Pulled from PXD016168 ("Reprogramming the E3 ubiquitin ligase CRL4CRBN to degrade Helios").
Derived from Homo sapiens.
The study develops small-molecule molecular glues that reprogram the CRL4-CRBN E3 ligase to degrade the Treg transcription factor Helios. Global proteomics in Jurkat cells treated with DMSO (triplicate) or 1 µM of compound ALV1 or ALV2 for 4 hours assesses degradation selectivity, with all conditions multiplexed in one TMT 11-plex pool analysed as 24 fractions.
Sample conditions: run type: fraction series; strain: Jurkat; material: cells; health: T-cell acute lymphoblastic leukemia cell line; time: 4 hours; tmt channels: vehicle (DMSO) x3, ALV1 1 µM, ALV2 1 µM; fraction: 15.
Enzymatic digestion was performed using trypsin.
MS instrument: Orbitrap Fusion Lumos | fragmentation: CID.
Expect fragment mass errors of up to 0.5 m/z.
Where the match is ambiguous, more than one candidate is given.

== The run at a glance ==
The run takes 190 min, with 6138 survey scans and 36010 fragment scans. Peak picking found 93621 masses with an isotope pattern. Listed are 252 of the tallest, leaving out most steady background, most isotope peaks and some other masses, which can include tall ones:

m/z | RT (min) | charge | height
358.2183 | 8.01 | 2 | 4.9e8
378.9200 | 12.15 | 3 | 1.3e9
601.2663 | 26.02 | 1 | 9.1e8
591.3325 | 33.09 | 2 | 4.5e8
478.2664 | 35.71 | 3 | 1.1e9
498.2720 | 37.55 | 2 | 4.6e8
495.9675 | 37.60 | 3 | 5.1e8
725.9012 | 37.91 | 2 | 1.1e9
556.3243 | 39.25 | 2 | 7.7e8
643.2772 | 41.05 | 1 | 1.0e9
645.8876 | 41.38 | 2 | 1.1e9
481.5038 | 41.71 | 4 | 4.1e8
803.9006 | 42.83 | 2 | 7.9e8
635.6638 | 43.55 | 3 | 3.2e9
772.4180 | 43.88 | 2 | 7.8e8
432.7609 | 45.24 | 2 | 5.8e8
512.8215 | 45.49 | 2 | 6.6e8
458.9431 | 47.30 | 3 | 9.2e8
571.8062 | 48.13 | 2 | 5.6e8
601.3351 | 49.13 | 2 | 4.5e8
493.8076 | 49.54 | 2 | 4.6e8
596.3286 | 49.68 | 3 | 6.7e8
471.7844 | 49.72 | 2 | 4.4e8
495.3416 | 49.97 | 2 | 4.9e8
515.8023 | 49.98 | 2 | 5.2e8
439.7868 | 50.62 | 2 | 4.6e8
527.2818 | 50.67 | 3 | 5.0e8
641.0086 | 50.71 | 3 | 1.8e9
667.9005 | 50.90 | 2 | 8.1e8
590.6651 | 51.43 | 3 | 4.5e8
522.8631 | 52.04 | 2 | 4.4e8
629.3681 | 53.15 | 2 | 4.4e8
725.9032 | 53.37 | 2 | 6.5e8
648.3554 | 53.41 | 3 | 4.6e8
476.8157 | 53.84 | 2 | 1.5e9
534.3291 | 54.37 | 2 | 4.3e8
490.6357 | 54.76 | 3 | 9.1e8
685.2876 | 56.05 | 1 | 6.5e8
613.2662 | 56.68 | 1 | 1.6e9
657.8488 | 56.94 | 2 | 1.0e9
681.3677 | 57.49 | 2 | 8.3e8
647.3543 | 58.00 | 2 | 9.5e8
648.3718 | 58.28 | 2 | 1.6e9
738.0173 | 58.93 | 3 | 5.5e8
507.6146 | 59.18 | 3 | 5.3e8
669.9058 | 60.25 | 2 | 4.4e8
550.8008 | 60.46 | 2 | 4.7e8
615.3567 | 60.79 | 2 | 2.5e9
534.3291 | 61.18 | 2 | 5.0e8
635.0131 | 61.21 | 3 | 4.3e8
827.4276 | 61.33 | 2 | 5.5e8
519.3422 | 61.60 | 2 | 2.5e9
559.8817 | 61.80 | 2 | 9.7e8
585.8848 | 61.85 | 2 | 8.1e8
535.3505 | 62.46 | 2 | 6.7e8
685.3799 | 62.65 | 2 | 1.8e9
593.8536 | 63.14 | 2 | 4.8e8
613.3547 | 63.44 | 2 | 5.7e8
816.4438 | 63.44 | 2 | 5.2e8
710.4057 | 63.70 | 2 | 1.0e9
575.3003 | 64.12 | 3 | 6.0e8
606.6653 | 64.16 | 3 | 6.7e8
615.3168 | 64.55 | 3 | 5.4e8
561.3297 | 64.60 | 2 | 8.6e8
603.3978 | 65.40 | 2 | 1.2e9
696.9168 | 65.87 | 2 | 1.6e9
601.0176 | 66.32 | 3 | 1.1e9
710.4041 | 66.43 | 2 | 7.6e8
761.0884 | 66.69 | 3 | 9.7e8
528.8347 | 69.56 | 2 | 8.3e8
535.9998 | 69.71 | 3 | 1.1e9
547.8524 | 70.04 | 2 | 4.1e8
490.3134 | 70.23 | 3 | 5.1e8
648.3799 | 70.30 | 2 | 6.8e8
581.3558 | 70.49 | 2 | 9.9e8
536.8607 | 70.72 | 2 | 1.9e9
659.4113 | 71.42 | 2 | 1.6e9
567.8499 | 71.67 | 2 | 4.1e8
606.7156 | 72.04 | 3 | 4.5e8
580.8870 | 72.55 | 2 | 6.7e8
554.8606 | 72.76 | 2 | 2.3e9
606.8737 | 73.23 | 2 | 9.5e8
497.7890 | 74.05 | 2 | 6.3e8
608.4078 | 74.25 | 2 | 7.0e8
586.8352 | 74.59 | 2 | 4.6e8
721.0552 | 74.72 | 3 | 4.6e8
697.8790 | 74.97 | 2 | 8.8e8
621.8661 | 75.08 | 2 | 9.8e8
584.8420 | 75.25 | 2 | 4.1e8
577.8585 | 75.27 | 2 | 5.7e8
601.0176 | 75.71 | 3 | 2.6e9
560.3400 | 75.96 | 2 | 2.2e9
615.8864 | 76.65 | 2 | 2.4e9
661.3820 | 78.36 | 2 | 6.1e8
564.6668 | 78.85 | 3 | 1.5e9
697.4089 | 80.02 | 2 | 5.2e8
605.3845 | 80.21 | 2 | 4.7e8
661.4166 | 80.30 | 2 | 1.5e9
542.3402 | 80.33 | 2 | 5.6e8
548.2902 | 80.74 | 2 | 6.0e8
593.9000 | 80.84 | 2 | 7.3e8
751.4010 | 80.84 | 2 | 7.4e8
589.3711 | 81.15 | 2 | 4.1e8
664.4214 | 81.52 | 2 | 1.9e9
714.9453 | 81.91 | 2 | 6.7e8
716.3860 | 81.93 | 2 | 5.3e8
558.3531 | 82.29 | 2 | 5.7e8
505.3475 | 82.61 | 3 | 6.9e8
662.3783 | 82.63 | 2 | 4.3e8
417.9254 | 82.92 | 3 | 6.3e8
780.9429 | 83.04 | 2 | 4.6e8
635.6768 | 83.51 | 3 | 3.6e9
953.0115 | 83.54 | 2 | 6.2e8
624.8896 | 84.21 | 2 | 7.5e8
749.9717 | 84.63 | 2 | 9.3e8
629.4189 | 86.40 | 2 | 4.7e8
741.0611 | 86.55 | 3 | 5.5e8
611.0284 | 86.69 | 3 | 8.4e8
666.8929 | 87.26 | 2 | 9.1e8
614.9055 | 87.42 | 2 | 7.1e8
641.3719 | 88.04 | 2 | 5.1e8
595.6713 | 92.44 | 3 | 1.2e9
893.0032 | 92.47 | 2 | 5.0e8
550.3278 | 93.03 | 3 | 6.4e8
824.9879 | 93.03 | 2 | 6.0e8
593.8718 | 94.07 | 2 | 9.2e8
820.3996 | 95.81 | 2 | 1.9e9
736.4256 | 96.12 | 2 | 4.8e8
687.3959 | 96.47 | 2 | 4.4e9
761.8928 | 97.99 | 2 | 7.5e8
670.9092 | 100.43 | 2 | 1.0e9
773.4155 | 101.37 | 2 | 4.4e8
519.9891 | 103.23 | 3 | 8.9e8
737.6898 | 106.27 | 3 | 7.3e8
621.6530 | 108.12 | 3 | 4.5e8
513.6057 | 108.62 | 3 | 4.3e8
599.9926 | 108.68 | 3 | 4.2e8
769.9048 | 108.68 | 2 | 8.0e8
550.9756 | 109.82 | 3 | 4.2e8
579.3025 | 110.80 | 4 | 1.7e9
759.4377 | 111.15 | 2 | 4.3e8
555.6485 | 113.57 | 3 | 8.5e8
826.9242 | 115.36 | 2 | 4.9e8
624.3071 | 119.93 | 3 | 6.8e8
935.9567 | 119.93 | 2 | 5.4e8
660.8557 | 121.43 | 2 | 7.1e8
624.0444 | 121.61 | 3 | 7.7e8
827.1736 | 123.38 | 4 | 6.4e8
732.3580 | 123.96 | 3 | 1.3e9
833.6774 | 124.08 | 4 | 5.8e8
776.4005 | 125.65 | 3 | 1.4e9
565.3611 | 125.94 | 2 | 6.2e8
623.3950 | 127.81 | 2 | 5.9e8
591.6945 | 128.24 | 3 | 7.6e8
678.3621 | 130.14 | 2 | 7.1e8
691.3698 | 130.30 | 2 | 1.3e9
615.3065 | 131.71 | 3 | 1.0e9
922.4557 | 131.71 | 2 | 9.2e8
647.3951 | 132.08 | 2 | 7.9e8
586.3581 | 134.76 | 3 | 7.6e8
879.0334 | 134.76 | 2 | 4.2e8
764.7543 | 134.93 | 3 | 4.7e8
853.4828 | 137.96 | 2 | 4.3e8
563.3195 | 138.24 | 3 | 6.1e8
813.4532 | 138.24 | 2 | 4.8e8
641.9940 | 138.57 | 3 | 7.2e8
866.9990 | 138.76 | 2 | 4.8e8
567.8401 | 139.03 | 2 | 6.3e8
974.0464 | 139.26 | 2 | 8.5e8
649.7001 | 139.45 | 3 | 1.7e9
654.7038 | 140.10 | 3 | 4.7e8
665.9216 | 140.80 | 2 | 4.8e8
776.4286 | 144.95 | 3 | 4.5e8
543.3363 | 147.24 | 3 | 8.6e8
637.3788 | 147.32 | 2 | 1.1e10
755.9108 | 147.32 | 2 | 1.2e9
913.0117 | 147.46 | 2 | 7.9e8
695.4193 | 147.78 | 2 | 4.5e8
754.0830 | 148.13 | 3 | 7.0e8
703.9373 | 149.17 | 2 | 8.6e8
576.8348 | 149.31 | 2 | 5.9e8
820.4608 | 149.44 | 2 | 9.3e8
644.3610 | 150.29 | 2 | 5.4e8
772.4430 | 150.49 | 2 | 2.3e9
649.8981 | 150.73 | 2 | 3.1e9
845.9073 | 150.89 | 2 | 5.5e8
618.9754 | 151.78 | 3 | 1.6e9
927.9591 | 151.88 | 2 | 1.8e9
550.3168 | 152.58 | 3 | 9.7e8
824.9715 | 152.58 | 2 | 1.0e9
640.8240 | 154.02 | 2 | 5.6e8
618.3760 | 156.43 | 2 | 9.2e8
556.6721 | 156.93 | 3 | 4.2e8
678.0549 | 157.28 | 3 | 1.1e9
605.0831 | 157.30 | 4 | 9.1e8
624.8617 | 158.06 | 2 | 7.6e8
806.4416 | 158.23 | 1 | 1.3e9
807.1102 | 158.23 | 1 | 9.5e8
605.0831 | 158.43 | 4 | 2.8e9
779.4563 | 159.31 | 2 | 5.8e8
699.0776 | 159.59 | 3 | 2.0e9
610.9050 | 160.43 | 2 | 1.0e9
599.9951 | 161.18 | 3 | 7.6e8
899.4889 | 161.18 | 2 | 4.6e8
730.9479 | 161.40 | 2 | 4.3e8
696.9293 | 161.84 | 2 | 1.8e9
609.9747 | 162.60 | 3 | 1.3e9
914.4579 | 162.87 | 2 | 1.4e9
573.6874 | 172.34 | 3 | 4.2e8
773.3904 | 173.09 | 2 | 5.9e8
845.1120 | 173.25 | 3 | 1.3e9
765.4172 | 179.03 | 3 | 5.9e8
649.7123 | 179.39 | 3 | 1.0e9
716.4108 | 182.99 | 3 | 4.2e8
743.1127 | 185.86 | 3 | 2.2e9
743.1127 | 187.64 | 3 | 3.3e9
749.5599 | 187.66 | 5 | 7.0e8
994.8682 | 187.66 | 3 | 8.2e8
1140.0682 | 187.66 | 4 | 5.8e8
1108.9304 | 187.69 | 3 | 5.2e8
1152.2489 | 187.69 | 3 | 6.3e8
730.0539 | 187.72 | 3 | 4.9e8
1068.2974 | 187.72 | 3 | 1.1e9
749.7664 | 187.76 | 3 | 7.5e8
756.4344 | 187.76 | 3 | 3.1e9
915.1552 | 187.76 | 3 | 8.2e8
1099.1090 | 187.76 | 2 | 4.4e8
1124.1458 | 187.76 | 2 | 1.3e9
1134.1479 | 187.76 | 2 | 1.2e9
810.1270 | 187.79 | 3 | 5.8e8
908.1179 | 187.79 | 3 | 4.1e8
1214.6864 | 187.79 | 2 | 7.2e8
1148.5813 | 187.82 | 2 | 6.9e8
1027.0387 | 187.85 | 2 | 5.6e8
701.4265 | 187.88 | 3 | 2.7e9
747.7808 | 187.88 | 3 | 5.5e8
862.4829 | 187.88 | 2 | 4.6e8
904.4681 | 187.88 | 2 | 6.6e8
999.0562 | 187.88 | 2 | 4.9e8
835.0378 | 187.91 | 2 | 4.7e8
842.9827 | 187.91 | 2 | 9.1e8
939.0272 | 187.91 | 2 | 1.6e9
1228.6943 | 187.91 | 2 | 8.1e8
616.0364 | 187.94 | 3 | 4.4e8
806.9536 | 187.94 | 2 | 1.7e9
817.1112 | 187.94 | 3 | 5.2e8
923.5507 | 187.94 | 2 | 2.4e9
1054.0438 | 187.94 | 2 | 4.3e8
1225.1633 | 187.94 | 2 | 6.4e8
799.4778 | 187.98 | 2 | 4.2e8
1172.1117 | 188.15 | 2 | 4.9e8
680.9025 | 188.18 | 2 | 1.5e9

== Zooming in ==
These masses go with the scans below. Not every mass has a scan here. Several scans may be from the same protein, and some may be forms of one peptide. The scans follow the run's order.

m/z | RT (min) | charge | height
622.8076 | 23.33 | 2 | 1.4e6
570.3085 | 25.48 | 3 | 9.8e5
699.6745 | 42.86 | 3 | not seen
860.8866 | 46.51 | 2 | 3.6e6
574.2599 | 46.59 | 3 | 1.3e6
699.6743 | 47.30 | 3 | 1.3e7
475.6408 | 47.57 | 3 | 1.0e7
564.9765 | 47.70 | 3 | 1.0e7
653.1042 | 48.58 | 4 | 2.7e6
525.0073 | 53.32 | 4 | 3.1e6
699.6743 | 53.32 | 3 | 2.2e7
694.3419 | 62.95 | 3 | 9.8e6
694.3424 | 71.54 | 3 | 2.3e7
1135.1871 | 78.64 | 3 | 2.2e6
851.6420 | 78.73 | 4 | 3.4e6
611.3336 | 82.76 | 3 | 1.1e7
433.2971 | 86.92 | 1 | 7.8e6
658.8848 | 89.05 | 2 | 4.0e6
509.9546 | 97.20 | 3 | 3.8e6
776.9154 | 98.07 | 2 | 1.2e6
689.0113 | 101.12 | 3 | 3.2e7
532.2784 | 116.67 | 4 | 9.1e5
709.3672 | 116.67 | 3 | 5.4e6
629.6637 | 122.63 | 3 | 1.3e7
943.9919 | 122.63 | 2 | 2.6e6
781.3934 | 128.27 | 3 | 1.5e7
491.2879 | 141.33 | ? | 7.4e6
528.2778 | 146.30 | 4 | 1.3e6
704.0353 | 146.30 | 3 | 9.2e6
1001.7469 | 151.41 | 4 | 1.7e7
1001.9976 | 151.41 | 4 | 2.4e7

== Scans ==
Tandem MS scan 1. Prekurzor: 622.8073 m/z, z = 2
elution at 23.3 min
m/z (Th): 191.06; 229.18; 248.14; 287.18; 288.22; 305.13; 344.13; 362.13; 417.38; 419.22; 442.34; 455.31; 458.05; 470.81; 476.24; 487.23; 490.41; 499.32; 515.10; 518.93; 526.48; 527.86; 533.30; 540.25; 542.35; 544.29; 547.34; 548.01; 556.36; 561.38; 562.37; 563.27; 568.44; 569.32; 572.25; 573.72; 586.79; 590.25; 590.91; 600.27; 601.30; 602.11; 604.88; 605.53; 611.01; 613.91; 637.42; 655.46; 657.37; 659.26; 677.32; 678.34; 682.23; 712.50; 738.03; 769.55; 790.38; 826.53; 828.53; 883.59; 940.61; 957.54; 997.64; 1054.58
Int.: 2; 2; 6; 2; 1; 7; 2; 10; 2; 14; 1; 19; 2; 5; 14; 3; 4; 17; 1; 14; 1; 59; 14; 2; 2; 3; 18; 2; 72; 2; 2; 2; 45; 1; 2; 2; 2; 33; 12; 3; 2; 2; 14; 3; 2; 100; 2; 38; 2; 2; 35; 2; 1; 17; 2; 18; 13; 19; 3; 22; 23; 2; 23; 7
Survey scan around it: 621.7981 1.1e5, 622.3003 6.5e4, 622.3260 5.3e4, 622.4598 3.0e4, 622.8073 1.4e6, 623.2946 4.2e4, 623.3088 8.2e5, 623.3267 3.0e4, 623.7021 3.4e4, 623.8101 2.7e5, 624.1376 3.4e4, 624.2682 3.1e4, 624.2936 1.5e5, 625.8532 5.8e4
Ranked matches:
#1 [TMT6plex]-PQLSGGGGGGGGD | 99%
Protein: Isoform 6 of Lymphoid enhancer-binding factor 1 (LEF1, Q9UJU2-6) (or a close relative)
Fragment assignments: 191.06 [y2]; 248.14 [y3]; 305.13 [y4]; 362.13 [y5]; 419.22 [y6]; 476.24 [y7]; 533.30 [y8]; 590.25 [y9]; 677.32 [y10]; 790.38 [y11]; 455.31 [b2]; 568.44 [b3]; 655.46 [b4]; 712.50 [b5]; 769.55 [b6]; 826.53 [b7]; 883.59 [b8]; 940.61 [b9]; 997.64 [b10]; 1054.58 [b11]; 659.26 [y10-H2O]; 613.91 [prec-H2O++]; 569.32 [b3 iso1]; 678.34 [y10 iso1]

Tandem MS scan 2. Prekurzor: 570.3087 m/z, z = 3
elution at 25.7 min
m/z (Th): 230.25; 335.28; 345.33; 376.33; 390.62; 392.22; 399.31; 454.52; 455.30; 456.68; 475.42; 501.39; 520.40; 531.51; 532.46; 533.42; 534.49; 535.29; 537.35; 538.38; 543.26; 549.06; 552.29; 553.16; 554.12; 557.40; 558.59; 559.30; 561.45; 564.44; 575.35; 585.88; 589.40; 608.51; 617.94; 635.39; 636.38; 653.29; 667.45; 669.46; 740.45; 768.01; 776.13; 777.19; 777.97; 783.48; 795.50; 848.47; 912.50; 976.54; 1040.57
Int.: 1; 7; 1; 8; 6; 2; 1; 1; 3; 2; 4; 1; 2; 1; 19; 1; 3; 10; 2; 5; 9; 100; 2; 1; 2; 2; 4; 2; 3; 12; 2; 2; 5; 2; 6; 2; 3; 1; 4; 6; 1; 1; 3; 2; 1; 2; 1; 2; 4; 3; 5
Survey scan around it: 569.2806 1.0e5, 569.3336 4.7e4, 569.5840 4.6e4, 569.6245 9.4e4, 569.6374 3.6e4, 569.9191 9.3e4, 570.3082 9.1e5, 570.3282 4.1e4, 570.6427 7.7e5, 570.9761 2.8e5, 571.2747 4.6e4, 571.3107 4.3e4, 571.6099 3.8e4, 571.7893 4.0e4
Ranked matches:
#1 [TMT6plex]-VGSYM[Oxidation]EQHGVK[TMT6plex] | 99%
Protein: Thioredoxin reductase 3 (TXNRD3, Q86VQ6)
Fragment assignments: 376.33 [y1]; 475.42 [y2]; 532.46 [y3]; 669.46 [y4]; 335.28 [y4++]; 636.38 [b4]; 783.48 [b5]; 912.50 [b6]; 1040.57 [b7]; 589.40 [b8++]; 617.94 [b9++]; 667.45 [b10++]; 564.44 [prec-H2O+++]; 533.42 [y3 iso1]

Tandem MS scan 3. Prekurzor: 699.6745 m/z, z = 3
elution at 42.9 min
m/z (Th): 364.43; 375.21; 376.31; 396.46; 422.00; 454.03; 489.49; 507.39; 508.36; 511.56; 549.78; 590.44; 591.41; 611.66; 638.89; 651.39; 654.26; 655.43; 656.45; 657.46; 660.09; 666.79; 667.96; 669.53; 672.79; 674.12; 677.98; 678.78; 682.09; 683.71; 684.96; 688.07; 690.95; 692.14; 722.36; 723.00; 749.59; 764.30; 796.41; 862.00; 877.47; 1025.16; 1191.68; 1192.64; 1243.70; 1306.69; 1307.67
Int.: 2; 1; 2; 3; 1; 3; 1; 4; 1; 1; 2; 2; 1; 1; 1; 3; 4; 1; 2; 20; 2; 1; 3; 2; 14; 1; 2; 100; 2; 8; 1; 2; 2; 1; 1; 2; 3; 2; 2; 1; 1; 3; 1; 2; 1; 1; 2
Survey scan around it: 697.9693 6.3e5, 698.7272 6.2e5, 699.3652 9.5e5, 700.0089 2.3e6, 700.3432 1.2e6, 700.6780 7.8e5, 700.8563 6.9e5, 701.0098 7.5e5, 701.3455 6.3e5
Ranked matches:
#1 [TMT6plex]-DVM[Oxidation]EGVTVDDHM[Oxidation]MK[TMT6plex] | 80%
#2 [TMT6plex]-DVM[Oxidation]EGVTVDDHMM[Oxidation]K[TMT6plex] | 10%
Protein: DBIRD complex subunit ZNF326 (ZNF326, Q5BKZ1)
Fragment assignments, taking the likeliest candidate: 507.39 [y2]; 654.26 [y3]; 396.46 [y4++]; 508.36 [y2 iso1]; 655.43 [y3 iso1]

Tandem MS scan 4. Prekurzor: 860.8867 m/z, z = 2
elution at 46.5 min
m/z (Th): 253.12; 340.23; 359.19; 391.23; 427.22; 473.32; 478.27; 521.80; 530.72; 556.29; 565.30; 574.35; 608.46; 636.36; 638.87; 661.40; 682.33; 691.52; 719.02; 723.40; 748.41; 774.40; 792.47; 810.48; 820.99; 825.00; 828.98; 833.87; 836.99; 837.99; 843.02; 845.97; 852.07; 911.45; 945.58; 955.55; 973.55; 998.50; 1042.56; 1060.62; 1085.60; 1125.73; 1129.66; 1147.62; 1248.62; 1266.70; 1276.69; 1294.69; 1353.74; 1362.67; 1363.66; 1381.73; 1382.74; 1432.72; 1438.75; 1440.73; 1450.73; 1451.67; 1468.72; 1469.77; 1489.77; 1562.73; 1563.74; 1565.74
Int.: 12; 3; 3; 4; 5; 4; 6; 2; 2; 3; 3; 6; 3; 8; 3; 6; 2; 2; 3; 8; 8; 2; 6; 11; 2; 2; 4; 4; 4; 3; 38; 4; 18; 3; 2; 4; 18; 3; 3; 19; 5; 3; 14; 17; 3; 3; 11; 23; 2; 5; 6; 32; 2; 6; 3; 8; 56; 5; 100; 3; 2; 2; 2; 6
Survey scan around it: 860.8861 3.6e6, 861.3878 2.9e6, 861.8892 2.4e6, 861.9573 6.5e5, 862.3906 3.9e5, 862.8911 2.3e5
Ranked matches:
#1 [TMT6plex]-ENYSSYSSFSSPH | 99%
Protein: DBIRD complex subunit ZNF326 (ZNF326, Q5BKZ1)
Fragment assignments: 253.12 [y2]; 340.23 [y3]; 427.22 [y4]; 574.35 [y5]; 661.40 [y6]; 748.41 [y7]; 911.45 [y8]; 998.50 [y9]; 1085.60 [y10]; 1248.62 [y11]; 1362.67 [y12]; 359.19 [b1]; 473.32 [b2]; 636.36 [b3]; 723.40 [b4]; 810.48 [b5]; 973.55 [b6]; 1060.62 [b7]; 1147.62 [b8]; 1294.69 [b9]; 1381.73 [b10]; 1468.72 [b11]; 1565.74 [b12]; 556.29 [y5-H2O]; 792.47 [b5-H2O]; 955.55 [b6-H2O]; 1042.56 [b7-H2O]; 1129.66 [b8-H2O]; 1276.69 [b9-H2O]; 1363.66 [b10-H2O]; 1450.73 [b11-H2O]; 608.46 [a3]; 1266.70 [a9]; 1440.73 [a11]; 852.07 [prec-H2O++]; 1382.74 [b10 iso1]; 1469.77 [b11 iso1]

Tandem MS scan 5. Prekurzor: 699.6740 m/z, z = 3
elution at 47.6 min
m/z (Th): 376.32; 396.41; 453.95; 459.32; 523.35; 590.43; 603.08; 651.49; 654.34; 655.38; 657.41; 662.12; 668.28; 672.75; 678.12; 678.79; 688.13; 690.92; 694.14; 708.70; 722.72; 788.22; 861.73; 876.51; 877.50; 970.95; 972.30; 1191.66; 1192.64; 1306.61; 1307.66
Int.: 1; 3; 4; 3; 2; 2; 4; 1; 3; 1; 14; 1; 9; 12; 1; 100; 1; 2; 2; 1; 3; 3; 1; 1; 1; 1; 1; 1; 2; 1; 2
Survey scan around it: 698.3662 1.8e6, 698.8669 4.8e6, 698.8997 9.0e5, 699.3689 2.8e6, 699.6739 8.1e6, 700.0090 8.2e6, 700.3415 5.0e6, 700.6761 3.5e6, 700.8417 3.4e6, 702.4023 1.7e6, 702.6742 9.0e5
Ranked matches:
#1 [TMT6plex]-DVM[Oxidation]EGVTVDDHMM[Oxidation]K[TMT6plex] | 85%
#2 [TMT6plex]-DVM[Oxidation]EGVTVDDHM[Oxidation]MK[TMT6plex] | 5%
Protein: DBIRD complex subunit ZNF326 (ZNF326, Q5BKZ1)
Fragment assignments, taking the likeliest candidate: 523.35 [y2]; 654.34 [y3]; 396.41 [y4++]; 1306.61 [b10]; 722.72 [b11++]; 788.22 [b12++]; 655.38 [y3 iso1]

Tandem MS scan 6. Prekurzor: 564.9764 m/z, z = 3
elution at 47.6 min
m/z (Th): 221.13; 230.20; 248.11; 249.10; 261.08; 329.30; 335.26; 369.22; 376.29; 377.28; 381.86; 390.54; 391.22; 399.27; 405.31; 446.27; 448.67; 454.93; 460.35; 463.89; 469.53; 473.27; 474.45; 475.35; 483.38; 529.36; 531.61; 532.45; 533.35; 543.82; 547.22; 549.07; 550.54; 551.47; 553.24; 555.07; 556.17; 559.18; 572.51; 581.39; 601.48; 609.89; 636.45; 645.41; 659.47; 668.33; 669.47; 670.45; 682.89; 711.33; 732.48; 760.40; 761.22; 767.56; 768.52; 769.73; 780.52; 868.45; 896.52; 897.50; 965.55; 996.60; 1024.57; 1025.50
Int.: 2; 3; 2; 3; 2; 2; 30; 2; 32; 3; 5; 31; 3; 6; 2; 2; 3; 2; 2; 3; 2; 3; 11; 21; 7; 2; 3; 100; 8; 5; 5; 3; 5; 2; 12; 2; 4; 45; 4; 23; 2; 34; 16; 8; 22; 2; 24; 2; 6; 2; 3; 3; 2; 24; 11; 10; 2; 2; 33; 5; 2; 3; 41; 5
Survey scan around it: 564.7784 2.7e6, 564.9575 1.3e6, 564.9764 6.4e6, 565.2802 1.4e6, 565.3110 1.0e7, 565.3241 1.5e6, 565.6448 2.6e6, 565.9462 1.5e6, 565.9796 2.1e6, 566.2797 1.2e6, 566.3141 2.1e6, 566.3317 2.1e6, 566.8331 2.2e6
Against scan 2, the neutral mass is about 16.00 Da lighter. The peaks in common include that scan's b4, y1, y2, y3, y4 and y4++. Moved by the same mass, divided by the ion's charge: that scan's b5 to 767.56, b6 to 896.52, b7 to 1024.57, b8++ to 581.39, b9++ to 609.89.
Ranked matches:
#1 [TMT6plex]-VGSYMEQHGVK[TMT6plex] | 99%
Protein: Thioredoxin reductase 3 (TXNRD3, Q86VQ6)
Fragment assignments: 376.29 [y1]; 475.35 [y2]; 532.45 [y3]; 669.47 [y4]; 335.26 [y4++]; 399.27 [y5++]; 463.89 [y6++]; 529.36 [y7++]; 682.89 [y10++]; 329.30 [b1]; 473.27 [b3]; 636.45 [b4]; 767.56 [b5]; 896.52 [b6]; 1024.57 [b7]; 581.39 [b8++]; 609.89 [b9++]; 659.47 [b10++]; 559.18 [prec-H2O+++]; 377.28 [y1 iso1]; 533.35 [y3 iso1]; 670.45 [y4 iso1]; 768.52 [b5 iso1]; 897.50 [b6 iso1]; 1025.50 [b7 iso1]

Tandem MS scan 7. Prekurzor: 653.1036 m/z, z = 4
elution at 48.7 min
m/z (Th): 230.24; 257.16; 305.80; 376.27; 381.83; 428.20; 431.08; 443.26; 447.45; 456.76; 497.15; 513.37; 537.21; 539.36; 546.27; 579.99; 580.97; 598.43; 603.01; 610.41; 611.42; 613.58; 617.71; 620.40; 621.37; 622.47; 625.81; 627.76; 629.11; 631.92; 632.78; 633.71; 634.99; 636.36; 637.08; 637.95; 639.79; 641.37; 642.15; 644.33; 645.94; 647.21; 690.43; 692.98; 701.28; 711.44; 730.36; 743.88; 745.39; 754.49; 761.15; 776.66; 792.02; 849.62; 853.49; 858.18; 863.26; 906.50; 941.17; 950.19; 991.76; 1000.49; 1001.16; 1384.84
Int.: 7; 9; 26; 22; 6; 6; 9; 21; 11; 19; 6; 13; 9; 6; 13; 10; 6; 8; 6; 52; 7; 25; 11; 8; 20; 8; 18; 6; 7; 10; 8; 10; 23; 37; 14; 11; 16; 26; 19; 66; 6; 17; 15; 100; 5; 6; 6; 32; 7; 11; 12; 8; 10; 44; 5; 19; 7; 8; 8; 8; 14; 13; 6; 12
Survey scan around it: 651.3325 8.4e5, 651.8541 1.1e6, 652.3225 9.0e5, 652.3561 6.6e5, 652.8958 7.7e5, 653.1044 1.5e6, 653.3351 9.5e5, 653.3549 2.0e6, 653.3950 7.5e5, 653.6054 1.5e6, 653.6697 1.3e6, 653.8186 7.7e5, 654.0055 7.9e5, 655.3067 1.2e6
Ranked matches:
#1 [TMT6plex]-GTRPEDSSVLIPTDNSTPHK[TMT6plex] | 99%
Protein: Isoform 2 of Transcription elongation factor SPT6 (SUPT6H, Q7KZ85-2) (or a close relative)
Fragment assignments: 376.27 [y1]; 513.37 [y2]; 257.16 [y2++]; 610.41 [y3]; 305.80 [y3++]; 711.44 [y4]; 456.76 [y6++]; 863.26 [y14++]; 641.37 [b4]; 443.26 [b6++]; 579.99 [b9++]; 636.36 [b10++]; 1384.84 [b11]; 692.98 [b11++]; 792.02 [b13++]; 849.62 [b14++]; 906.50 [b15++]; 950.19 [b16++]; 1000.49 [b17++]; 941.17 [b16-H2O++]; 991.76 [b17-H2O++]; 611.42 [y3 iso1]

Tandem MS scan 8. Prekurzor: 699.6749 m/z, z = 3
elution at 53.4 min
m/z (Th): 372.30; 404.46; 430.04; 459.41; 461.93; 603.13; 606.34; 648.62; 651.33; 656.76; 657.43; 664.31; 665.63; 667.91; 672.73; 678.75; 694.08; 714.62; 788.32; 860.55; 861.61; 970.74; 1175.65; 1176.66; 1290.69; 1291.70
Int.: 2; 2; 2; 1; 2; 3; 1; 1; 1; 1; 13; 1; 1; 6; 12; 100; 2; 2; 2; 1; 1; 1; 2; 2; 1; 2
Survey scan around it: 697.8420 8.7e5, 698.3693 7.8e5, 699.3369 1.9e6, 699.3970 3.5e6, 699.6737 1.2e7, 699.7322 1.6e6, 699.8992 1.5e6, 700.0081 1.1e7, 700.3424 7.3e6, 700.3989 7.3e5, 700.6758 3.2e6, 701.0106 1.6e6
Ranked matches:
#1 [TMT6plex]-DVMEGVTVDDHM[Oxidation]M[Oxidation]K[TMT6plex] | 90%
Protein: DBIRD complex subunit ZNF326 (ZNF326, Q5BKZ1)
Fragment assignments: 461.93 [y5++]; 1175.65 [b9]; 1290.69 [b10]; 788.32 [b12++]

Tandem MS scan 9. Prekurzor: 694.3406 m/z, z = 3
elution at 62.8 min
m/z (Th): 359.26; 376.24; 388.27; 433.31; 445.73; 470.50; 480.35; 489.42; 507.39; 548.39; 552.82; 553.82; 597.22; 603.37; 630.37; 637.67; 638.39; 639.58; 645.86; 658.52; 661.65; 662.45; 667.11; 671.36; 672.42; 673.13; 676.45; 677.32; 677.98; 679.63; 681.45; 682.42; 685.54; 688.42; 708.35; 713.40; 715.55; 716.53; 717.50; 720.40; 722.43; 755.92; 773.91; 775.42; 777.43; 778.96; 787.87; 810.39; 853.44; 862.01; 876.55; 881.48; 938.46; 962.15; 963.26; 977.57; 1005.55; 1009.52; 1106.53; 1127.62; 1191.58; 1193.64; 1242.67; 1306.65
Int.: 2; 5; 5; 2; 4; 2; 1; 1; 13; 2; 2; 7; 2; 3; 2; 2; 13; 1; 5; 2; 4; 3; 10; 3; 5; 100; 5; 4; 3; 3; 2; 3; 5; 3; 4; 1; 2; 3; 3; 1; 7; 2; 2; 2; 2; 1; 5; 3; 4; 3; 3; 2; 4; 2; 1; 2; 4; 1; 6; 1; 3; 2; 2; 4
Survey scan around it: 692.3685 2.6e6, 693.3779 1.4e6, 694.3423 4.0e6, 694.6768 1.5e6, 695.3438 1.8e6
Against scan 5, this peptide measures about 16.00 Da lighter. Recurring here: scan 5's b10, b11++ and b12++. Shifted by that mass, divided by the ion's charge: scan 5's y2 to 507.39, y3 to 638.39, y4++ to 388.27.
Ranked matches:
#1 [TMT6plex]-DVM[Oxidation]EGVTVDDHMMK[TMT6plex] | 99%
Protein: DBIRD complex subunit ZNF326 (ZNF326, Q5BKZ1)
Fragment assignments: 376.24 [y1]; 507.39 [y2]; 638.39 [y3]; 775.42 [y4]; 388.27 [y4++]; 445.73 [y5++]; 1005.55 [y6]; 552.82 [y7++]; 603.37 [y8++]; 681.45 [y10++]; 720.40 [b4]; 777.43 [b5]; 876.55 [b6]; 1191.58 [b9]; 1306.65 [b10]; 722.43 [b11++]; 787.87 [b12++]; 853.44 [b13++]; 672.42 [y10-H2O++]; 673.13 [y10-NH3++]; 639.58 [y3 iso1]

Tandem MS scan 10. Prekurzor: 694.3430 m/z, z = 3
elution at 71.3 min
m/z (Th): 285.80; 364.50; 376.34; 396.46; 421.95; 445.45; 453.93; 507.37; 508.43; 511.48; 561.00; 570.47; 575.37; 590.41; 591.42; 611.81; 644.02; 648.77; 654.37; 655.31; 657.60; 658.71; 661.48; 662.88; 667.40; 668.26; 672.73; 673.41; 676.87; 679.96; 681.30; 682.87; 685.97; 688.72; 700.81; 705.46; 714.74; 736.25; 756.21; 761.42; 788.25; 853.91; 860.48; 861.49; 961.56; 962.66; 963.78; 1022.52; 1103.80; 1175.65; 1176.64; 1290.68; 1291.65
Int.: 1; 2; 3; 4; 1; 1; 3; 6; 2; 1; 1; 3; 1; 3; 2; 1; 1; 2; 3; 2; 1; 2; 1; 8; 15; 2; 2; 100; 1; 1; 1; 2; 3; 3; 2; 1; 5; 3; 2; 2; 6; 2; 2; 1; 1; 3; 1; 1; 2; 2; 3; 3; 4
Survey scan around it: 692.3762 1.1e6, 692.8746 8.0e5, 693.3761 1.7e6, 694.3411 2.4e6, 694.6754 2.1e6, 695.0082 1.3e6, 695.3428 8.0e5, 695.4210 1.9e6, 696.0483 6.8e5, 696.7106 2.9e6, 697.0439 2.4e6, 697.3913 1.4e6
Relative to scan 5, the neutral mass is about 15.99 Da lighter. Recurring here: scan 5's y3 and y4++. Shifted by that mass: that scan's b10 to 1290.68, y2 to 507.37.
Ranked matches:
#1 [TMT6plex]-DVMEGVTVDDHM[Oxidation]MK[TMT6plex] | 95%
Protein: DBIRD complex subunit ZNF326 (ZNF326, Q5BKZ1)
Fragment assignments: 376.34 [y1]; 507.37 [y2]; 654.37 [y3]; 396.46 [y4++]; 860.48 [b6]; 961.56 [b7]; 1175.65 [b9]; 1290.68 [b10]; 688.72 [prec-H2O+++]; 508.43 [y2 iso1]; 861.49 [b6 iso1]

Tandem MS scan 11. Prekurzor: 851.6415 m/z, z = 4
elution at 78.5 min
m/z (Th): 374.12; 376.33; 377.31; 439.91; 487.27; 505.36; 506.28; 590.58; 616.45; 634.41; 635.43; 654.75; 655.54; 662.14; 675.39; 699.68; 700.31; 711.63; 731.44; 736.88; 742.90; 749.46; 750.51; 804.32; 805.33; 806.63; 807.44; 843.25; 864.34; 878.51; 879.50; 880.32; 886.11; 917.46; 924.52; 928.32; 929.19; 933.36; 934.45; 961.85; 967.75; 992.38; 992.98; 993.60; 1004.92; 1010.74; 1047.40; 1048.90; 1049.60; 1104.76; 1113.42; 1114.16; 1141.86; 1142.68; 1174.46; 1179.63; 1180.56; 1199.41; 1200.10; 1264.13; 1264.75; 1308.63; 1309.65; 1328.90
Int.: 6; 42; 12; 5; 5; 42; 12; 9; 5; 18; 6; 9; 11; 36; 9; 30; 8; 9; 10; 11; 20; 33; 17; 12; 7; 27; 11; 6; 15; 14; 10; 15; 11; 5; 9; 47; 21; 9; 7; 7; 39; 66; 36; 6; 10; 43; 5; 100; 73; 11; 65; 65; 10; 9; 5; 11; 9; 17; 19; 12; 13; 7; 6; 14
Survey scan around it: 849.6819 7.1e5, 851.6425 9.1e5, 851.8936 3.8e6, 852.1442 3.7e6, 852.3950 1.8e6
Ranked matches:
#1 [TMT6plex]-GENPFEIQDHSQDQQIEGDEEDEEK[TMT6plex] | 99%
Protein: DBIRD complex subunit ZNF326 (ZNF326, Q5BKZ1)
Fragment assignments: 376.33 [y1]; 505.36 [y2]; 634.41 [y3]; 749.46 [y4]; 878.51 [y5]; 439.91 [y5++]; 1179.63 [y8]; 590.58 [y8++]; 1308.63 [y9]; 711.63 [y10++]; 1004.92 [y15++]; 806.63 [b12++]; 864.34 [b13++]; 928.32 [b14++]; 992.38 [b15++]; 1048.90 [b16++]; 1113.42 [b17++]; 1141.86 [b18++]; 1199.41 [b19++]; 487.27 [y2-H2O]; 616.45 [y3-H2O]; 731.44 [y4-H2O]; 377.31 [y1 iso1]; 506.28 [y2 iso1]; 635.43 [y3 iso1]; 750.51 [y4 iso1]; 879.50 [y5 iso1]; 1180.56 [y8 iso1]; 1309.65 [y9 iso1]

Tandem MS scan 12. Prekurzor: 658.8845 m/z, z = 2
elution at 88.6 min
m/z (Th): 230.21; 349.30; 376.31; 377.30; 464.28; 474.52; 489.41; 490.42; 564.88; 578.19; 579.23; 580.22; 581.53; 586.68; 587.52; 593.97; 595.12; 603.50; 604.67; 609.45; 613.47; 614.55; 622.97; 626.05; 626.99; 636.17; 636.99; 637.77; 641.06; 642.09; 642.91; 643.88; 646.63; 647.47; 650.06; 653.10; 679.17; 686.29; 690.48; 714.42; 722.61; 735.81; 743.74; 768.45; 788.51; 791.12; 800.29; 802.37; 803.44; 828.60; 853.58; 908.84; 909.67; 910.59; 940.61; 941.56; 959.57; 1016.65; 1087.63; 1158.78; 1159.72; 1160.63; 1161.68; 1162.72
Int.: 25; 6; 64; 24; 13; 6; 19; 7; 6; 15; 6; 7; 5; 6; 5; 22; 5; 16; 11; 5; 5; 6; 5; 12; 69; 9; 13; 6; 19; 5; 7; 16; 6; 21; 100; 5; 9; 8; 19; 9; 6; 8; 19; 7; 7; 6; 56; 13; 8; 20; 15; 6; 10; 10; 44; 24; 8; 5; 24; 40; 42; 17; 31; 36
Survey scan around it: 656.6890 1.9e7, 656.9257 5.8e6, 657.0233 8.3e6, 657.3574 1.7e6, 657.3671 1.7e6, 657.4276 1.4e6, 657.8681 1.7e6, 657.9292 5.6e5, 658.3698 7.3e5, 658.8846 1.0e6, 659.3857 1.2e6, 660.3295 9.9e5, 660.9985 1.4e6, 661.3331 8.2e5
Ranked matches:
#1 [TMT6plex]-FSYSNLK[TMT6plex] | 99%
Protein: Centromere protein L (CENPL, Q8N0S6)
Fragment assignments: 376.31 [y1]; 489.41 [y2]; 603.50 [y3]; 690.48 [y4]; 853.58 [y5]; 940.61 [y6]; 377.30 [b1]; 464.28 [b2]; 714.42 [b4]; 828.60 [b5]; 941.56 [b6]; 609.45 [b3-H2O]; 349.30 [a1]; 650.06 [prec-H2O++]; 490.42 [y2 iso1]

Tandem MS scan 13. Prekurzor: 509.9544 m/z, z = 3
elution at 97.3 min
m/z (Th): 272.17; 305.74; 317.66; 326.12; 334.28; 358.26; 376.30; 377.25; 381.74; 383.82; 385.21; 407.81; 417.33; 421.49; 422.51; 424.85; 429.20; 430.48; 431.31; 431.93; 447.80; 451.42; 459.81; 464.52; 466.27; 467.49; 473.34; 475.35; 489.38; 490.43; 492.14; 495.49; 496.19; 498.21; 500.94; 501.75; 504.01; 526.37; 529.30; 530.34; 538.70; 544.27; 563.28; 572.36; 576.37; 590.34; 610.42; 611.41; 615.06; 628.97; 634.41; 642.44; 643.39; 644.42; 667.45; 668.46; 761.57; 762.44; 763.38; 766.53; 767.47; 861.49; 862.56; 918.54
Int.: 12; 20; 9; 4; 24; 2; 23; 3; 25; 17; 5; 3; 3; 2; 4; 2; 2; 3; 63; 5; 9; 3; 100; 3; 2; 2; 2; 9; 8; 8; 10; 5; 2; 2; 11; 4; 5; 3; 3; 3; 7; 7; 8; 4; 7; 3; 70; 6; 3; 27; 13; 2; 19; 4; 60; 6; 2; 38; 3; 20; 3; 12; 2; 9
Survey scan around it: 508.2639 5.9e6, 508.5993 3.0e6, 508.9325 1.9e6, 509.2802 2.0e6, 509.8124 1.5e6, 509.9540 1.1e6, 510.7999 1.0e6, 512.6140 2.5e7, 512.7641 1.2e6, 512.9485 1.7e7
Ranked matches:
#1 [TMT6plex]-FDAAQVGPQIPR | 99%
Protein: F-box/LRR-repeat protein 15 (FBXL15, Q9H469)
Fragment assignments: 272.17 [y2]; 385.21 [y3]; 610.42 [y5]; 305.74 [y5++]; 667.45 [y6]; 334.28 [y6++]; 766.53 [y7]; 383.82 [y7++]; 447.80 [y8++]; 576.37 [y11++]; 634.41 [b4]; 762.44 [b5]; 381.74 [b5++]; 861.49 [b6]; 431.31 [b6++]; 918.54 [b7]; 459.81 [b7++]; 572.36 [b9++]; 628.97 [b10++]; 611.41 [y5 iso1]; 763.38 [b5 iso1]; 767.47 [y7 iso1]; 862.56 [b6 iso1]

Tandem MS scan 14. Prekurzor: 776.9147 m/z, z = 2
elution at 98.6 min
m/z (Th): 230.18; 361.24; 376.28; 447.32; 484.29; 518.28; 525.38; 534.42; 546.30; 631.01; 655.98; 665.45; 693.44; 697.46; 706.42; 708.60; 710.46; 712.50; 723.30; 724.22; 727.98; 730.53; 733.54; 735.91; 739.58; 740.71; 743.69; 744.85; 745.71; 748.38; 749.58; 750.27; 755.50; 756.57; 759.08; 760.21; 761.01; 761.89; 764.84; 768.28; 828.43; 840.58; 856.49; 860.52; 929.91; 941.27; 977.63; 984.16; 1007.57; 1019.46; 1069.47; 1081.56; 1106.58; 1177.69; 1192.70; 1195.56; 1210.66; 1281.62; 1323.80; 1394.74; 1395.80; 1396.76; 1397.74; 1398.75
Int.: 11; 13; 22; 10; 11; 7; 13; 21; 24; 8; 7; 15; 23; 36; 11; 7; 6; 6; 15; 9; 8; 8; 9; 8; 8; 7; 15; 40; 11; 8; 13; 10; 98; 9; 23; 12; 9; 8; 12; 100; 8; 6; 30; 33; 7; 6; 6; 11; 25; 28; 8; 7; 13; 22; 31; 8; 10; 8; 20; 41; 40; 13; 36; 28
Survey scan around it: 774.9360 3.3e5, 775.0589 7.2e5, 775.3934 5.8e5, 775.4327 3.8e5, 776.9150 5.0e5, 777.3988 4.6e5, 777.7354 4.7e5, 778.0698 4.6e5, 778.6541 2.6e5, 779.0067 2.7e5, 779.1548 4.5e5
Ranked matches:
#1 [TMT6plex]-MGQFYYSAK[TMT6plex] | 99%
Protein: Intraflagellar transport protein 56 (IFT56, A0AVF1)
Fragment assignments: 376.28 [y1]; 447.32 [y2]; 534.42 [y3]; 697.46 [y4]; 860.52 [y5]; 1007.57 [y6]; 1192.70 [y8]; 361.24 [b1]; 546.30 [b3]; 693.44 [b4]; 856.49 [b5]; 1019.46 [b6]; 1106.58 [b7]; 1177.69 [b8]; 518.28 [a3]; 665.45 [a4]; 768.28 [prec-H2O++]

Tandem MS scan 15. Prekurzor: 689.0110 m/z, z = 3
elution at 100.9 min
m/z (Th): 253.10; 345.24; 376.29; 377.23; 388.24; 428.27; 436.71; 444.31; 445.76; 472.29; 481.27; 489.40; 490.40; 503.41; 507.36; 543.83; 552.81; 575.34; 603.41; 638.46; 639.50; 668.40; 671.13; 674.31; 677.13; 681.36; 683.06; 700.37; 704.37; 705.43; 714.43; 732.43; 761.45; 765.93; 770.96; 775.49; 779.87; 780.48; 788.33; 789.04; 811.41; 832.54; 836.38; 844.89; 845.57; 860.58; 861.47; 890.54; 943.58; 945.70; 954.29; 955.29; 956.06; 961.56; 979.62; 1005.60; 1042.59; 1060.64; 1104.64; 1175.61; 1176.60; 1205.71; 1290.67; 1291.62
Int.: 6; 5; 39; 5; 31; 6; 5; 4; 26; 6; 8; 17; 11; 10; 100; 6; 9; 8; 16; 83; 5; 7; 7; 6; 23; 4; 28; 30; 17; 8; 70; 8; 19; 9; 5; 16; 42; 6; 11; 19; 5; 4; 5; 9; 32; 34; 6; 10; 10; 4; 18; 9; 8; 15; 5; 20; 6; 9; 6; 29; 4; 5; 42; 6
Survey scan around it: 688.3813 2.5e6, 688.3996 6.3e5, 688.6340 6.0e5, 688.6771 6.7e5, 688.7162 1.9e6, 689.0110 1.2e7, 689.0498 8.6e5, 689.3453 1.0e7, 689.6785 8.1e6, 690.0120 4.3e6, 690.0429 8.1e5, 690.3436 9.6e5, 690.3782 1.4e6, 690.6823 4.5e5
Against scan 9, the neutral mass is about 15.99 Da lighter. Recurring here: scan 9's y3, y4, y4++, y5++, y6, y7++, y8++ and y10++. Shifted by that mass: scan 9's b4 to 704.37, b5 to 761.45, b6 to 860.58, b9 to 1175.61, b10 to 1290.67.
Ranked matches:
#1 [TMT6plex]-DVMEGVTVDDHMMK[TMT6plex] | 99%
Protein: DBIRD complex subunit ZNF326 (ZNF326, Q5BKZ1)
Fragment assignments: 376.29 [y1]; 507.36 [y2]; 638.46 [y3]; 775.49 [y4]; 388.24 [y4++]; 890.54 [y5]; 445.76 [y5++]; 1005.60 [y6]; 503.41 [y6++]; 1104.64 [y7]; 552.81 [y7++]; 1205.71 [y8]; 603.41 [y8++]; 681.36 [y10++]; 811.41 [y12++]; 345.24 [b1]; 444.31 [b2]; 575.34 [b3]; 704.37 [b4]; 761.45 [b5]; 860.58 [b6]; 961.56 [b7]; 481.27 [b7++]; 1060.64 [b8]; 1175.61 [b9]; 1290.67 [b10]; 714.43 [b11++]; 779.87 [b12++]; 845.57 [b13++]; 489.40 [y2-H2O]; 543.83 [y7-H2O++]; 943.58 [b7-H2O]; 472.29 [b7-H2O++]; 1042.59 [b8-H2O]; 770.96 [b12-H2O++]; 832.54 [a6]; 683.06 [prec-H2O+++]; 377.23 [y1 iso1]; 639.50 [y3 iso1]; 861.47 [b6 iso1]; 1176.60 [b9 iso1]; 1291.62 [b10 iso1]

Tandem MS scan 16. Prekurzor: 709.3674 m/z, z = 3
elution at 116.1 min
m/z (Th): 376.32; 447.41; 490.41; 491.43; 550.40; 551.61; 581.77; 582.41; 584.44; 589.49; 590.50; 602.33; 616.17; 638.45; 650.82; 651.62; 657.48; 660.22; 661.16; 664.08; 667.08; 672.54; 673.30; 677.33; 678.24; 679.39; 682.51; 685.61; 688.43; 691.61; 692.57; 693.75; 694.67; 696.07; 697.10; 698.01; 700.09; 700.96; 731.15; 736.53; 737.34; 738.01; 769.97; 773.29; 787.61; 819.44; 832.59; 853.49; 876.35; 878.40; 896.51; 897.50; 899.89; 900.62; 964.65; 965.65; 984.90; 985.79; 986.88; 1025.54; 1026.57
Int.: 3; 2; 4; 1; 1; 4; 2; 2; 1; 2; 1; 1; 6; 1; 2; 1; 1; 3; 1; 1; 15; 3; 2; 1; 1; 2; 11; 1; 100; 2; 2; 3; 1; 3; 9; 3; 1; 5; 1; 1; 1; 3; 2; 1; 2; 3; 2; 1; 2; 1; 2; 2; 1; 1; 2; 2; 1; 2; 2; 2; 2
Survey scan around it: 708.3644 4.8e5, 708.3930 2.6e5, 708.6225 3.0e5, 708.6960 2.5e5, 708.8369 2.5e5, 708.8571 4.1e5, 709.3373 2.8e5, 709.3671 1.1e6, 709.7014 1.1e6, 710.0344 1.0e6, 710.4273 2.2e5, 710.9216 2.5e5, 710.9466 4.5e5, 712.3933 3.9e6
Ranked matches:
#1 [TMT6plex]-VVM[Oxidation]EFLHEC[Carbamidomethyl]M[Oxidation]VNK[TMT6plex] | 90%
Protein: DBIRD complex subunit ZNF326 (ZNF326, Q5BKZ1)
Fragment assignments: 376.32 [y1]; 490.41 [y2]; 896.51 [y5]; 581.77 [y7++]; 964.65 [b6]; 551.61 [b7++]; 616.17 [b8++]; 696.07 [b9++]; 491.43 [y2 iso1]; 897.50 [y5 iso1]

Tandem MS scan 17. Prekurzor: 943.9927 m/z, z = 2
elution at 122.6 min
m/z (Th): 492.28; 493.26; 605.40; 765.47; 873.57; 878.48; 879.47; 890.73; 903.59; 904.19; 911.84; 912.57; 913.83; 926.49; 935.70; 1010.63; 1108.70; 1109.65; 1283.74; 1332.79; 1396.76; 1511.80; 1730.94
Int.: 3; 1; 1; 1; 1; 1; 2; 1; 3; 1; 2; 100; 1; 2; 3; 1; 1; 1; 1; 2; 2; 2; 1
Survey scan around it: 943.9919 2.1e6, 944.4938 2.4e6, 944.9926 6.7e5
Ranked matches:
#1 [TMT6plex]-FDLC[Carbamidomethyl]LTEQQM[Oxidation]K[TMT6plex] | 90%
Protein: Large ribosomal subunit protein bL19m (MRPL19, P49406)
Fragment assignments: 492.28 [b2]; 605.40 [b3]; 765.47 [b4]; 878.48 [b5]; 1108.70 [b7]; 1511.80 [b10]; 493.26 [b2 iso1]

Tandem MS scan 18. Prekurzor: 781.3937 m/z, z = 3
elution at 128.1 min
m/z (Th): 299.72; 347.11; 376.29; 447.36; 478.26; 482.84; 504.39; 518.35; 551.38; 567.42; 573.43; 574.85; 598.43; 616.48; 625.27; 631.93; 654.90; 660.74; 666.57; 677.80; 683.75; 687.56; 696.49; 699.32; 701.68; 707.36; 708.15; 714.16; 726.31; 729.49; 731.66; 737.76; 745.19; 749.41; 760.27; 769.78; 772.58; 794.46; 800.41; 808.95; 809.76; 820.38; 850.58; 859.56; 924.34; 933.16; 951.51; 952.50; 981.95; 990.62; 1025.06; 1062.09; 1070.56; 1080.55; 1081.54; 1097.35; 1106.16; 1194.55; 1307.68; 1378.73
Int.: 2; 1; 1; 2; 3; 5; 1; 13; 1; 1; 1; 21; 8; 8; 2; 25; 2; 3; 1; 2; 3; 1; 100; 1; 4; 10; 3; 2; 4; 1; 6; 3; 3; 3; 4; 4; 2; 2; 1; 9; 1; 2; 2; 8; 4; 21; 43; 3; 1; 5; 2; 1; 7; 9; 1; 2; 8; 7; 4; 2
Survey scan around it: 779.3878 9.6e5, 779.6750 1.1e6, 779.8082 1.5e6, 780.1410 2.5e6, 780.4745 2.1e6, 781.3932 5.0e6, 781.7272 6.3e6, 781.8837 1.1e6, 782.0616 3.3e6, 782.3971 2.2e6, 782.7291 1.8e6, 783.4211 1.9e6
Ranked matches:
#1 [TMT6plex]-RPDPPTAALNEPQTFDC[Carbamidomethyl]AL | 99%
Protein: Calcipressin-3 (RCAN3, Q9UKA8)
Fragment assignments: 478.26 [y4]; 625.27 [y5]; 726.31 [y6]; 951.51 [y8]; 1080.55 [y9]; 1194.55 [y10]; 1307.68 [y11]; 1378.73 [y12]; 598.43 [b3]; 299.72 [b3++]; 482.84 [b7++]; 518.35 [b8++]; 574.85 [b9++]; 631.93 [b10++]; 696.49 [b11++]; 745.19 [b12++]; 808.95 [b13++]; 859.56 [b14++]; 933.16 [b15++]; 990.62 [b16++]; 1070.56 [b17++]; 1106.16 [b18++]; 952.50 [y8 iso1]; 1081.54 [y9 iso1]

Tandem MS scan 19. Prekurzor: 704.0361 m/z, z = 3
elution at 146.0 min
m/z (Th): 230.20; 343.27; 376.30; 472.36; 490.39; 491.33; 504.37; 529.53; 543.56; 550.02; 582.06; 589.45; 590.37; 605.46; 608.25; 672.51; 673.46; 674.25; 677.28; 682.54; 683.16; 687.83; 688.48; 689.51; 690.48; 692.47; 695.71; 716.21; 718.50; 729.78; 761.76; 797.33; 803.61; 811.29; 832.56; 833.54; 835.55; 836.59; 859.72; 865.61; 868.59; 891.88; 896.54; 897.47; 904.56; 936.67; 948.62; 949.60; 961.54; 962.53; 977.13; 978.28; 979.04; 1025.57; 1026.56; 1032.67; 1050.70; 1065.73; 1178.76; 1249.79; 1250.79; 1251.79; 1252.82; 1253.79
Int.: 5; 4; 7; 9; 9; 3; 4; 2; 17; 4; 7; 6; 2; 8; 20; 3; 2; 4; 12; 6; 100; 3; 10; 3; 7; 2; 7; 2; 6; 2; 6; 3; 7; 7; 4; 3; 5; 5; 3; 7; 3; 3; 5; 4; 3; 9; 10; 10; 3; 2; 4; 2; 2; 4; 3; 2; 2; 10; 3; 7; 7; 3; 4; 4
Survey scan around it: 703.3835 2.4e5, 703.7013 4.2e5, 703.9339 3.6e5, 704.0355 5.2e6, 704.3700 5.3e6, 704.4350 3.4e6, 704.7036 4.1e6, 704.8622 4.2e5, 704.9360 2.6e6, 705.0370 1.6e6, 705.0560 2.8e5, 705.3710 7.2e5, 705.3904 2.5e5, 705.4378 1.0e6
Compared with scan 16, this peptide measures about 15.99 Da lighter. Recurring here: that scan's y1, y2, y5 and y7++. Shifted by that mass, divided by the ion's charge: scan 16's b6 to 948.62, b7++ to 543.56, b8++ to 608.25, b9++ to 687.83.
Ranked matches:
#1 [TMT6plex]-VVMEFLHEC[Carbamidomethyl]M[Oxidation]VNK[TMT6plex] | 99%
Protein: DBIRD complex subunit ZNF326 (ZNF326, Q5BKZ1)
Fragment assignments: 376.30 [y1]; 490.39 [y2]; 589.45 [y3]; 896.54 [y5]; 1025.57 [y6]; 582.06 [y7++]; 688.48 [b4]; 835.55 [b5]; 948.62 [b6]; 543.56 [b7++]; 608.25 [b8++]; 687.83 [b9++]; 472.36 [y2-H2O]; 718.50 [y4-H2O]; 491.33 [y2 iso1]; 590.37 [y3 iso1]; 689.51 [b4 iso1]; 897.47 [y5 iso1]

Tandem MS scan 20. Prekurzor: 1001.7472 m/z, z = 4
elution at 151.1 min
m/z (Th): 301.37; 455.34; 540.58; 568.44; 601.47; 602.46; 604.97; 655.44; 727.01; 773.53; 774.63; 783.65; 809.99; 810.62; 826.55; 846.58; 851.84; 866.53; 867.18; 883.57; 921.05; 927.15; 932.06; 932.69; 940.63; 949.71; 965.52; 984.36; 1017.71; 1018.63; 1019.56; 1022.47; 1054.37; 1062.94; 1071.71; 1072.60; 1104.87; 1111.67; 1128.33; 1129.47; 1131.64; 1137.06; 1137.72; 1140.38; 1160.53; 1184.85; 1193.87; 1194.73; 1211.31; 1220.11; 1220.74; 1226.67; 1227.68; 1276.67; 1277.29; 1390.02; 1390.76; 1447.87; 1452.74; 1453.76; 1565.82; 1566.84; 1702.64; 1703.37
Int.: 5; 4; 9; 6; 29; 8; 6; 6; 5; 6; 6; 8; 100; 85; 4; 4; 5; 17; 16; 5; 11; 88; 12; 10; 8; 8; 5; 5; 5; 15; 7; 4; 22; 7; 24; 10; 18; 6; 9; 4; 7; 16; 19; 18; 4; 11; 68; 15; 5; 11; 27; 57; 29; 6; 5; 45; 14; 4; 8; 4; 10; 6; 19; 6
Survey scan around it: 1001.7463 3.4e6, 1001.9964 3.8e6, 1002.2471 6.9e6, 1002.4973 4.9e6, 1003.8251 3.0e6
Against scan 1, the neutral mass is about 2759.36 Da heavier. Shared peaks include scan 1's b2, b3, b4, b7, b8 and b9.
Ranked matches:
#1 [TMT6plex]-PQLSGGGGGGGGDPELC[Carbamidomethyl]ATDEMIPFK[TMT6plex]DEGDPQK[TMT6plex] | 99%
Protein: Isoform 6 of Lymphoid enhancer-binding factor 1 (LEF1, Q9UJU2-6) (or a close relative)
Fragment assignments: 601.47 [y3]; 301.37 [y3++]; 773.53 [y5]; 1017.71 [y7]; 809.99 [y10++]; 932.06 [y12++]; 1104.87 [y15++]; 1140.38 [y16++]; 1220.11 [y17++]; 1276.67 [y18++]; 1390.02 [y20++]; 927.15 [y20+++]; 965.52 [y21+++]; 984.36 [y22+++]; 1022.47 [y24+++]; 455.34 [b2]; 568.44 [b3]; 655.44 [b4]; 826.55 [b7]; 883.57 [b8]; 940.63 [b9]; 1111.67 [b12]; 1226.67 [b13]; 1452.74 [b15]; 1565.82 [b16]; 783.65 [b16++]; 949.71 [b19++]; 1071.71 [b21++]; 1137.06 [b22++]; 1193.87 [b23++]; 1702.64 [b30++]; 1211.31 [y17-H2O++]; 921.05 [y20-H2O+++]; 774.63 [b16-H2O++]; 1128.33 [b22-H2O++]; 1184.85 [b23-H2O++]; 866.53 [b8-NH3 or y11++]; 602.46 [y3 iso1]; 1227.68 [b13 iso1]; 1453.76 [b15 iso1]; 1566.84 [b16 iso1]

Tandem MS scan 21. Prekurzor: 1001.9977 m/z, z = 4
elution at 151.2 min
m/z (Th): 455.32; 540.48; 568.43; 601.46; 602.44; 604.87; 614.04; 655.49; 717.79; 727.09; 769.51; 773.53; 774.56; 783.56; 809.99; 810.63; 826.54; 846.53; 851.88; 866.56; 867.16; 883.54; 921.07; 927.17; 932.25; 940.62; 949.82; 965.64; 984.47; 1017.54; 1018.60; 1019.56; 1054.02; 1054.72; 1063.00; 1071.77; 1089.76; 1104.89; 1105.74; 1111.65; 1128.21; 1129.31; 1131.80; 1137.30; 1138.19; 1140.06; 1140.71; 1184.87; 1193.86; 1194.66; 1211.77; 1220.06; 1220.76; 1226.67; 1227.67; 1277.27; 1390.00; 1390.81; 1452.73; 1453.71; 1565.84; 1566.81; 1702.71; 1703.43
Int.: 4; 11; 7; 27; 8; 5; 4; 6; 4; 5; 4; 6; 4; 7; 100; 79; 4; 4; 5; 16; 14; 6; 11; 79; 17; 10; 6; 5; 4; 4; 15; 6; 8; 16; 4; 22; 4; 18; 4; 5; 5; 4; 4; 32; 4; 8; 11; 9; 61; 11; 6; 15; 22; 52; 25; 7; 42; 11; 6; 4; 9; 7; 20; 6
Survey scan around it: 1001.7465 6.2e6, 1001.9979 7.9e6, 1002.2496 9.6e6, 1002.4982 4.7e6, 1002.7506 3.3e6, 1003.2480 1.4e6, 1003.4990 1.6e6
Ranked matches:
#1 [TMT6plex]-PQLSGGGGGGGGDPELC[Carbamidomethyl]ATDEMIPFK[TMT6plex]DEGDPQK[TMT6plex] isolated at M+1 | 99%
Protein: Isoform 6 of Lymphoid enhancer-binding factor 1 (LEF1, Q9UJU2-6) (or a close relative)
Fragment assignments: 601.46 [y3]; 773.53 [y5]; 1017.54 [y7]; 809.99 [y10++]; 932.25 [y12++]; 1054.02 [y14++]; 1104.89 [y15++]; 1140.06 [y16++]; 1220.06 [y17++]; 1390.00 [y20++]; 927.17 [y20+++]; 984.47 [y22+++]; 455.32 [b2]; 568.43 [b3]; 655.49 [b4]; 769.51 [b6]; 826.54 [b7]; 883.54 [b8]; 940.62 [b9]; 1054.72 [b11]; 1111.65 [b12]; 1226.67 [b13]; 1452.73 [b15]; 1565.84 [b16]; 783.56 [b16++]; 949.82 [b19++]; 1071.77 [b21++]; 1137.30 [b22++]; 1193.86 [b23++]; 1702.71 [b30++]; 921.07 [y20-H2O+++]; 1128.21 [b22-H2O++]; 1184.87 [b23-H2O++]; 540.48 [a3]; 866.56 [b8-NH3 or y11++]; 602.44 [y3 iso1]; 1227.67 [b13 iso1]; 1453.71 [b15 iso1]; 1566.81 [b16 iso1]

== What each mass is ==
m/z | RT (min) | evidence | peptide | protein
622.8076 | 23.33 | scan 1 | [TMT6plex]-PQLSGGGGGGGGD | LEF1 (or a close relative)
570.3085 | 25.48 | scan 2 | [TMT6plex]-VGSYM[Oxidation]EQHGVK[TMT6plex] | TXNRD3
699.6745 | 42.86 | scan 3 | [TMT6plex]-DVM[Oxidation]EGVTVDDHM[Oxidation]MK[TMT6plex] (site uncertain) | ZNF326
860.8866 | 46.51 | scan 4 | [TMT6plex]-ENYSSYSSFSSPH | ZNF326
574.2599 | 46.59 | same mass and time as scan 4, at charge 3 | [TMT6plex]-ENYSSYSSFSSPH | ZNF326
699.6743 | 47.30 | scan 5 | [TMT6plex]-DVM[Oxidation]EGVTVDDHMM[Oxidation]K[TMT6plex] (site uncertain) | ZNF326
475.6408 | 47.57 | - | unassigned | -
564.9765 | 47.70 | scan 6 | [TMT6plex]-VGSYMEQHGVK[TMT6plex] | TXNRD3
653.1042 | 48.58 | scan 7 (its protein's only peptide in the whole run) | [TMT6plex]-GTRPEDSSVLIPTDNSTPHK[TMT6plex] | SUPT6H (or a close relative) (rests on one peptide)
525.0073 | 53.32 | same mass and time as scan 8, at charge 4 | [TMT6plex]-DVMEGVTVDDHM[Oxidation]M[Oxidation]K[TMT6plex] | ZNF326
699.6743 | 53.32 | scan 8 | [TMT6plex]-DVMEGVTVDDHM[Oxidation]M[Oxidation]K[TMT6plex] | ZNF326
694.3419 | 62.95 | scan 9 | [TMT6plex]-DVM[Oxidation]EGVTVDDHMMK[TMT6plex] | ZNF326
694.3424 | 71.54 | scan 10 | [TMT6plex]-DVMEGVTVDDHM[Oxidation]MK[TMT6plex] | ZNF326
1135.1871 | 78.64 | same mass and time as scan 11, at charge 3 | [TMT6plex]-GENPFEIQDHSQDQQIEGDEEDEEK[TMT6plex] | ZNF326
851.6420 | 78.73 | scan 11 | [TMT6plex]-GENPFEIQDHSQDQQIEGDEEDEEK[TMT6plex] | ZNF326
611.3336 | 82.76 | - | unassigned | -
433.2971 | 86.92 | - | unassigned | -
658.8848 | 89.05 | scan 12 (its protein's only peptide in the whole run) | [TMT6plex]-FSYSNLK[TMT6plex] | CENPL (rests on one peptide)
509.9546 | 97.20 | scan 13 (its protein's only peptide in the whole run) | [TMT6plex]-FDAAQVGPQIPR | FBXL15 (rests on one peptide)
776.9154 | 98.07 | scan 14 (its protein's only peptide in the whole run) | [TMT6plex]-MGQFYYSAK[TMT6plex] | IFT56 (rests on one peptide)
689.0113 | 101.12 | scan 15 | [TMT6plex]-DVMEGVTVDDHMMK[TMT6plex] | ZNF326
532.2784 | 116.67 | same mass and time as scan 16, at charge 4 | [TMT6plex]-VVM[Oxidation]EFLHEC[Carbamidomethyl]M[Oxidation]VNK[TMT6plex] | ZNF326
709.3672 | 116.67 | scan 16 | [TMT6plex]-VVM[Oxidation]EFLHEC[Carbamidomethyl]M[Oxidation]VNK[TMT6plex] | ZNF326
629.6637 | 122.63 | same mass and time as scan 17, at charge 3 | [TMT6plex]-FDLC[Carbamidomethyl]LTEQQM[Oxidation]K[TMT6plex] | MRPL19
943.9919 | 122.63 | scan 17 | [TMT6plex]-FDLC[Carbamidomethyl]LTEQQM[Oxidation]K[TMT6plex] | MRPL19
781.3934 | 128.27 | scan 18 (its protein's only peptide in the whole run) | [TMT6plex]-RPDPPTAALNEPQTFDC[Carbamidomethyl]AL | RCAN3 (rests on one peptide)
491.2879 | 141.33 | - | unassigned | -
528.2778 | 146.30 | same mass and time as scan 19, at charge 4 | [TMT6plex]-VVMEFLHEC[Carbamidomethyl]M[Oxidation]VNK[TMT6plex] | ZNF326
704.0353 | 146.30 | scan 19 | [TMT6plex]-VVMEFLHEC[Carbamidomethyl]M[Oxidation]VNK[TMT6plex] | ZNF326
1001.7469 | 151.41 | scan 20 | [TMT6plex]-PQLSGGGGGGGGDPELC[Carbamidomethyl]ATDEMIPFK[TMT6plex]DEGDPQK[TMT6plex] | LEF1 (or a close relative)
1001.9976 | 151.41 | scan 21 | [TMT6plex]-PQLSGGGGGGGGDPELC[Carbamidomethyl]ATDEMIPFK[TMT6plex]DEGDPQK[TMT6plex] isolated at M+1 | LEF1 (or a close relative)

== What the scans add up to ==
- Scans 1, 20 and 21: 2 peptides of Isoform 6 of Lymphoid enhancer-binding factor 1 (LEF1, Q9UJU2-6). These scans cover residues 2-34 of its 386 residues. Each could also come from a close relative.
- Scans 3, 4, 5, 8, 9, 10, 11, 15, 16 and 19: 4 peptides of DBIRD complex subunit ZNF326 (ZNF326, Q5BKZ1). These scans cover residues 152-164, 352-364, 388-401 and 468-492 of its 582 residues.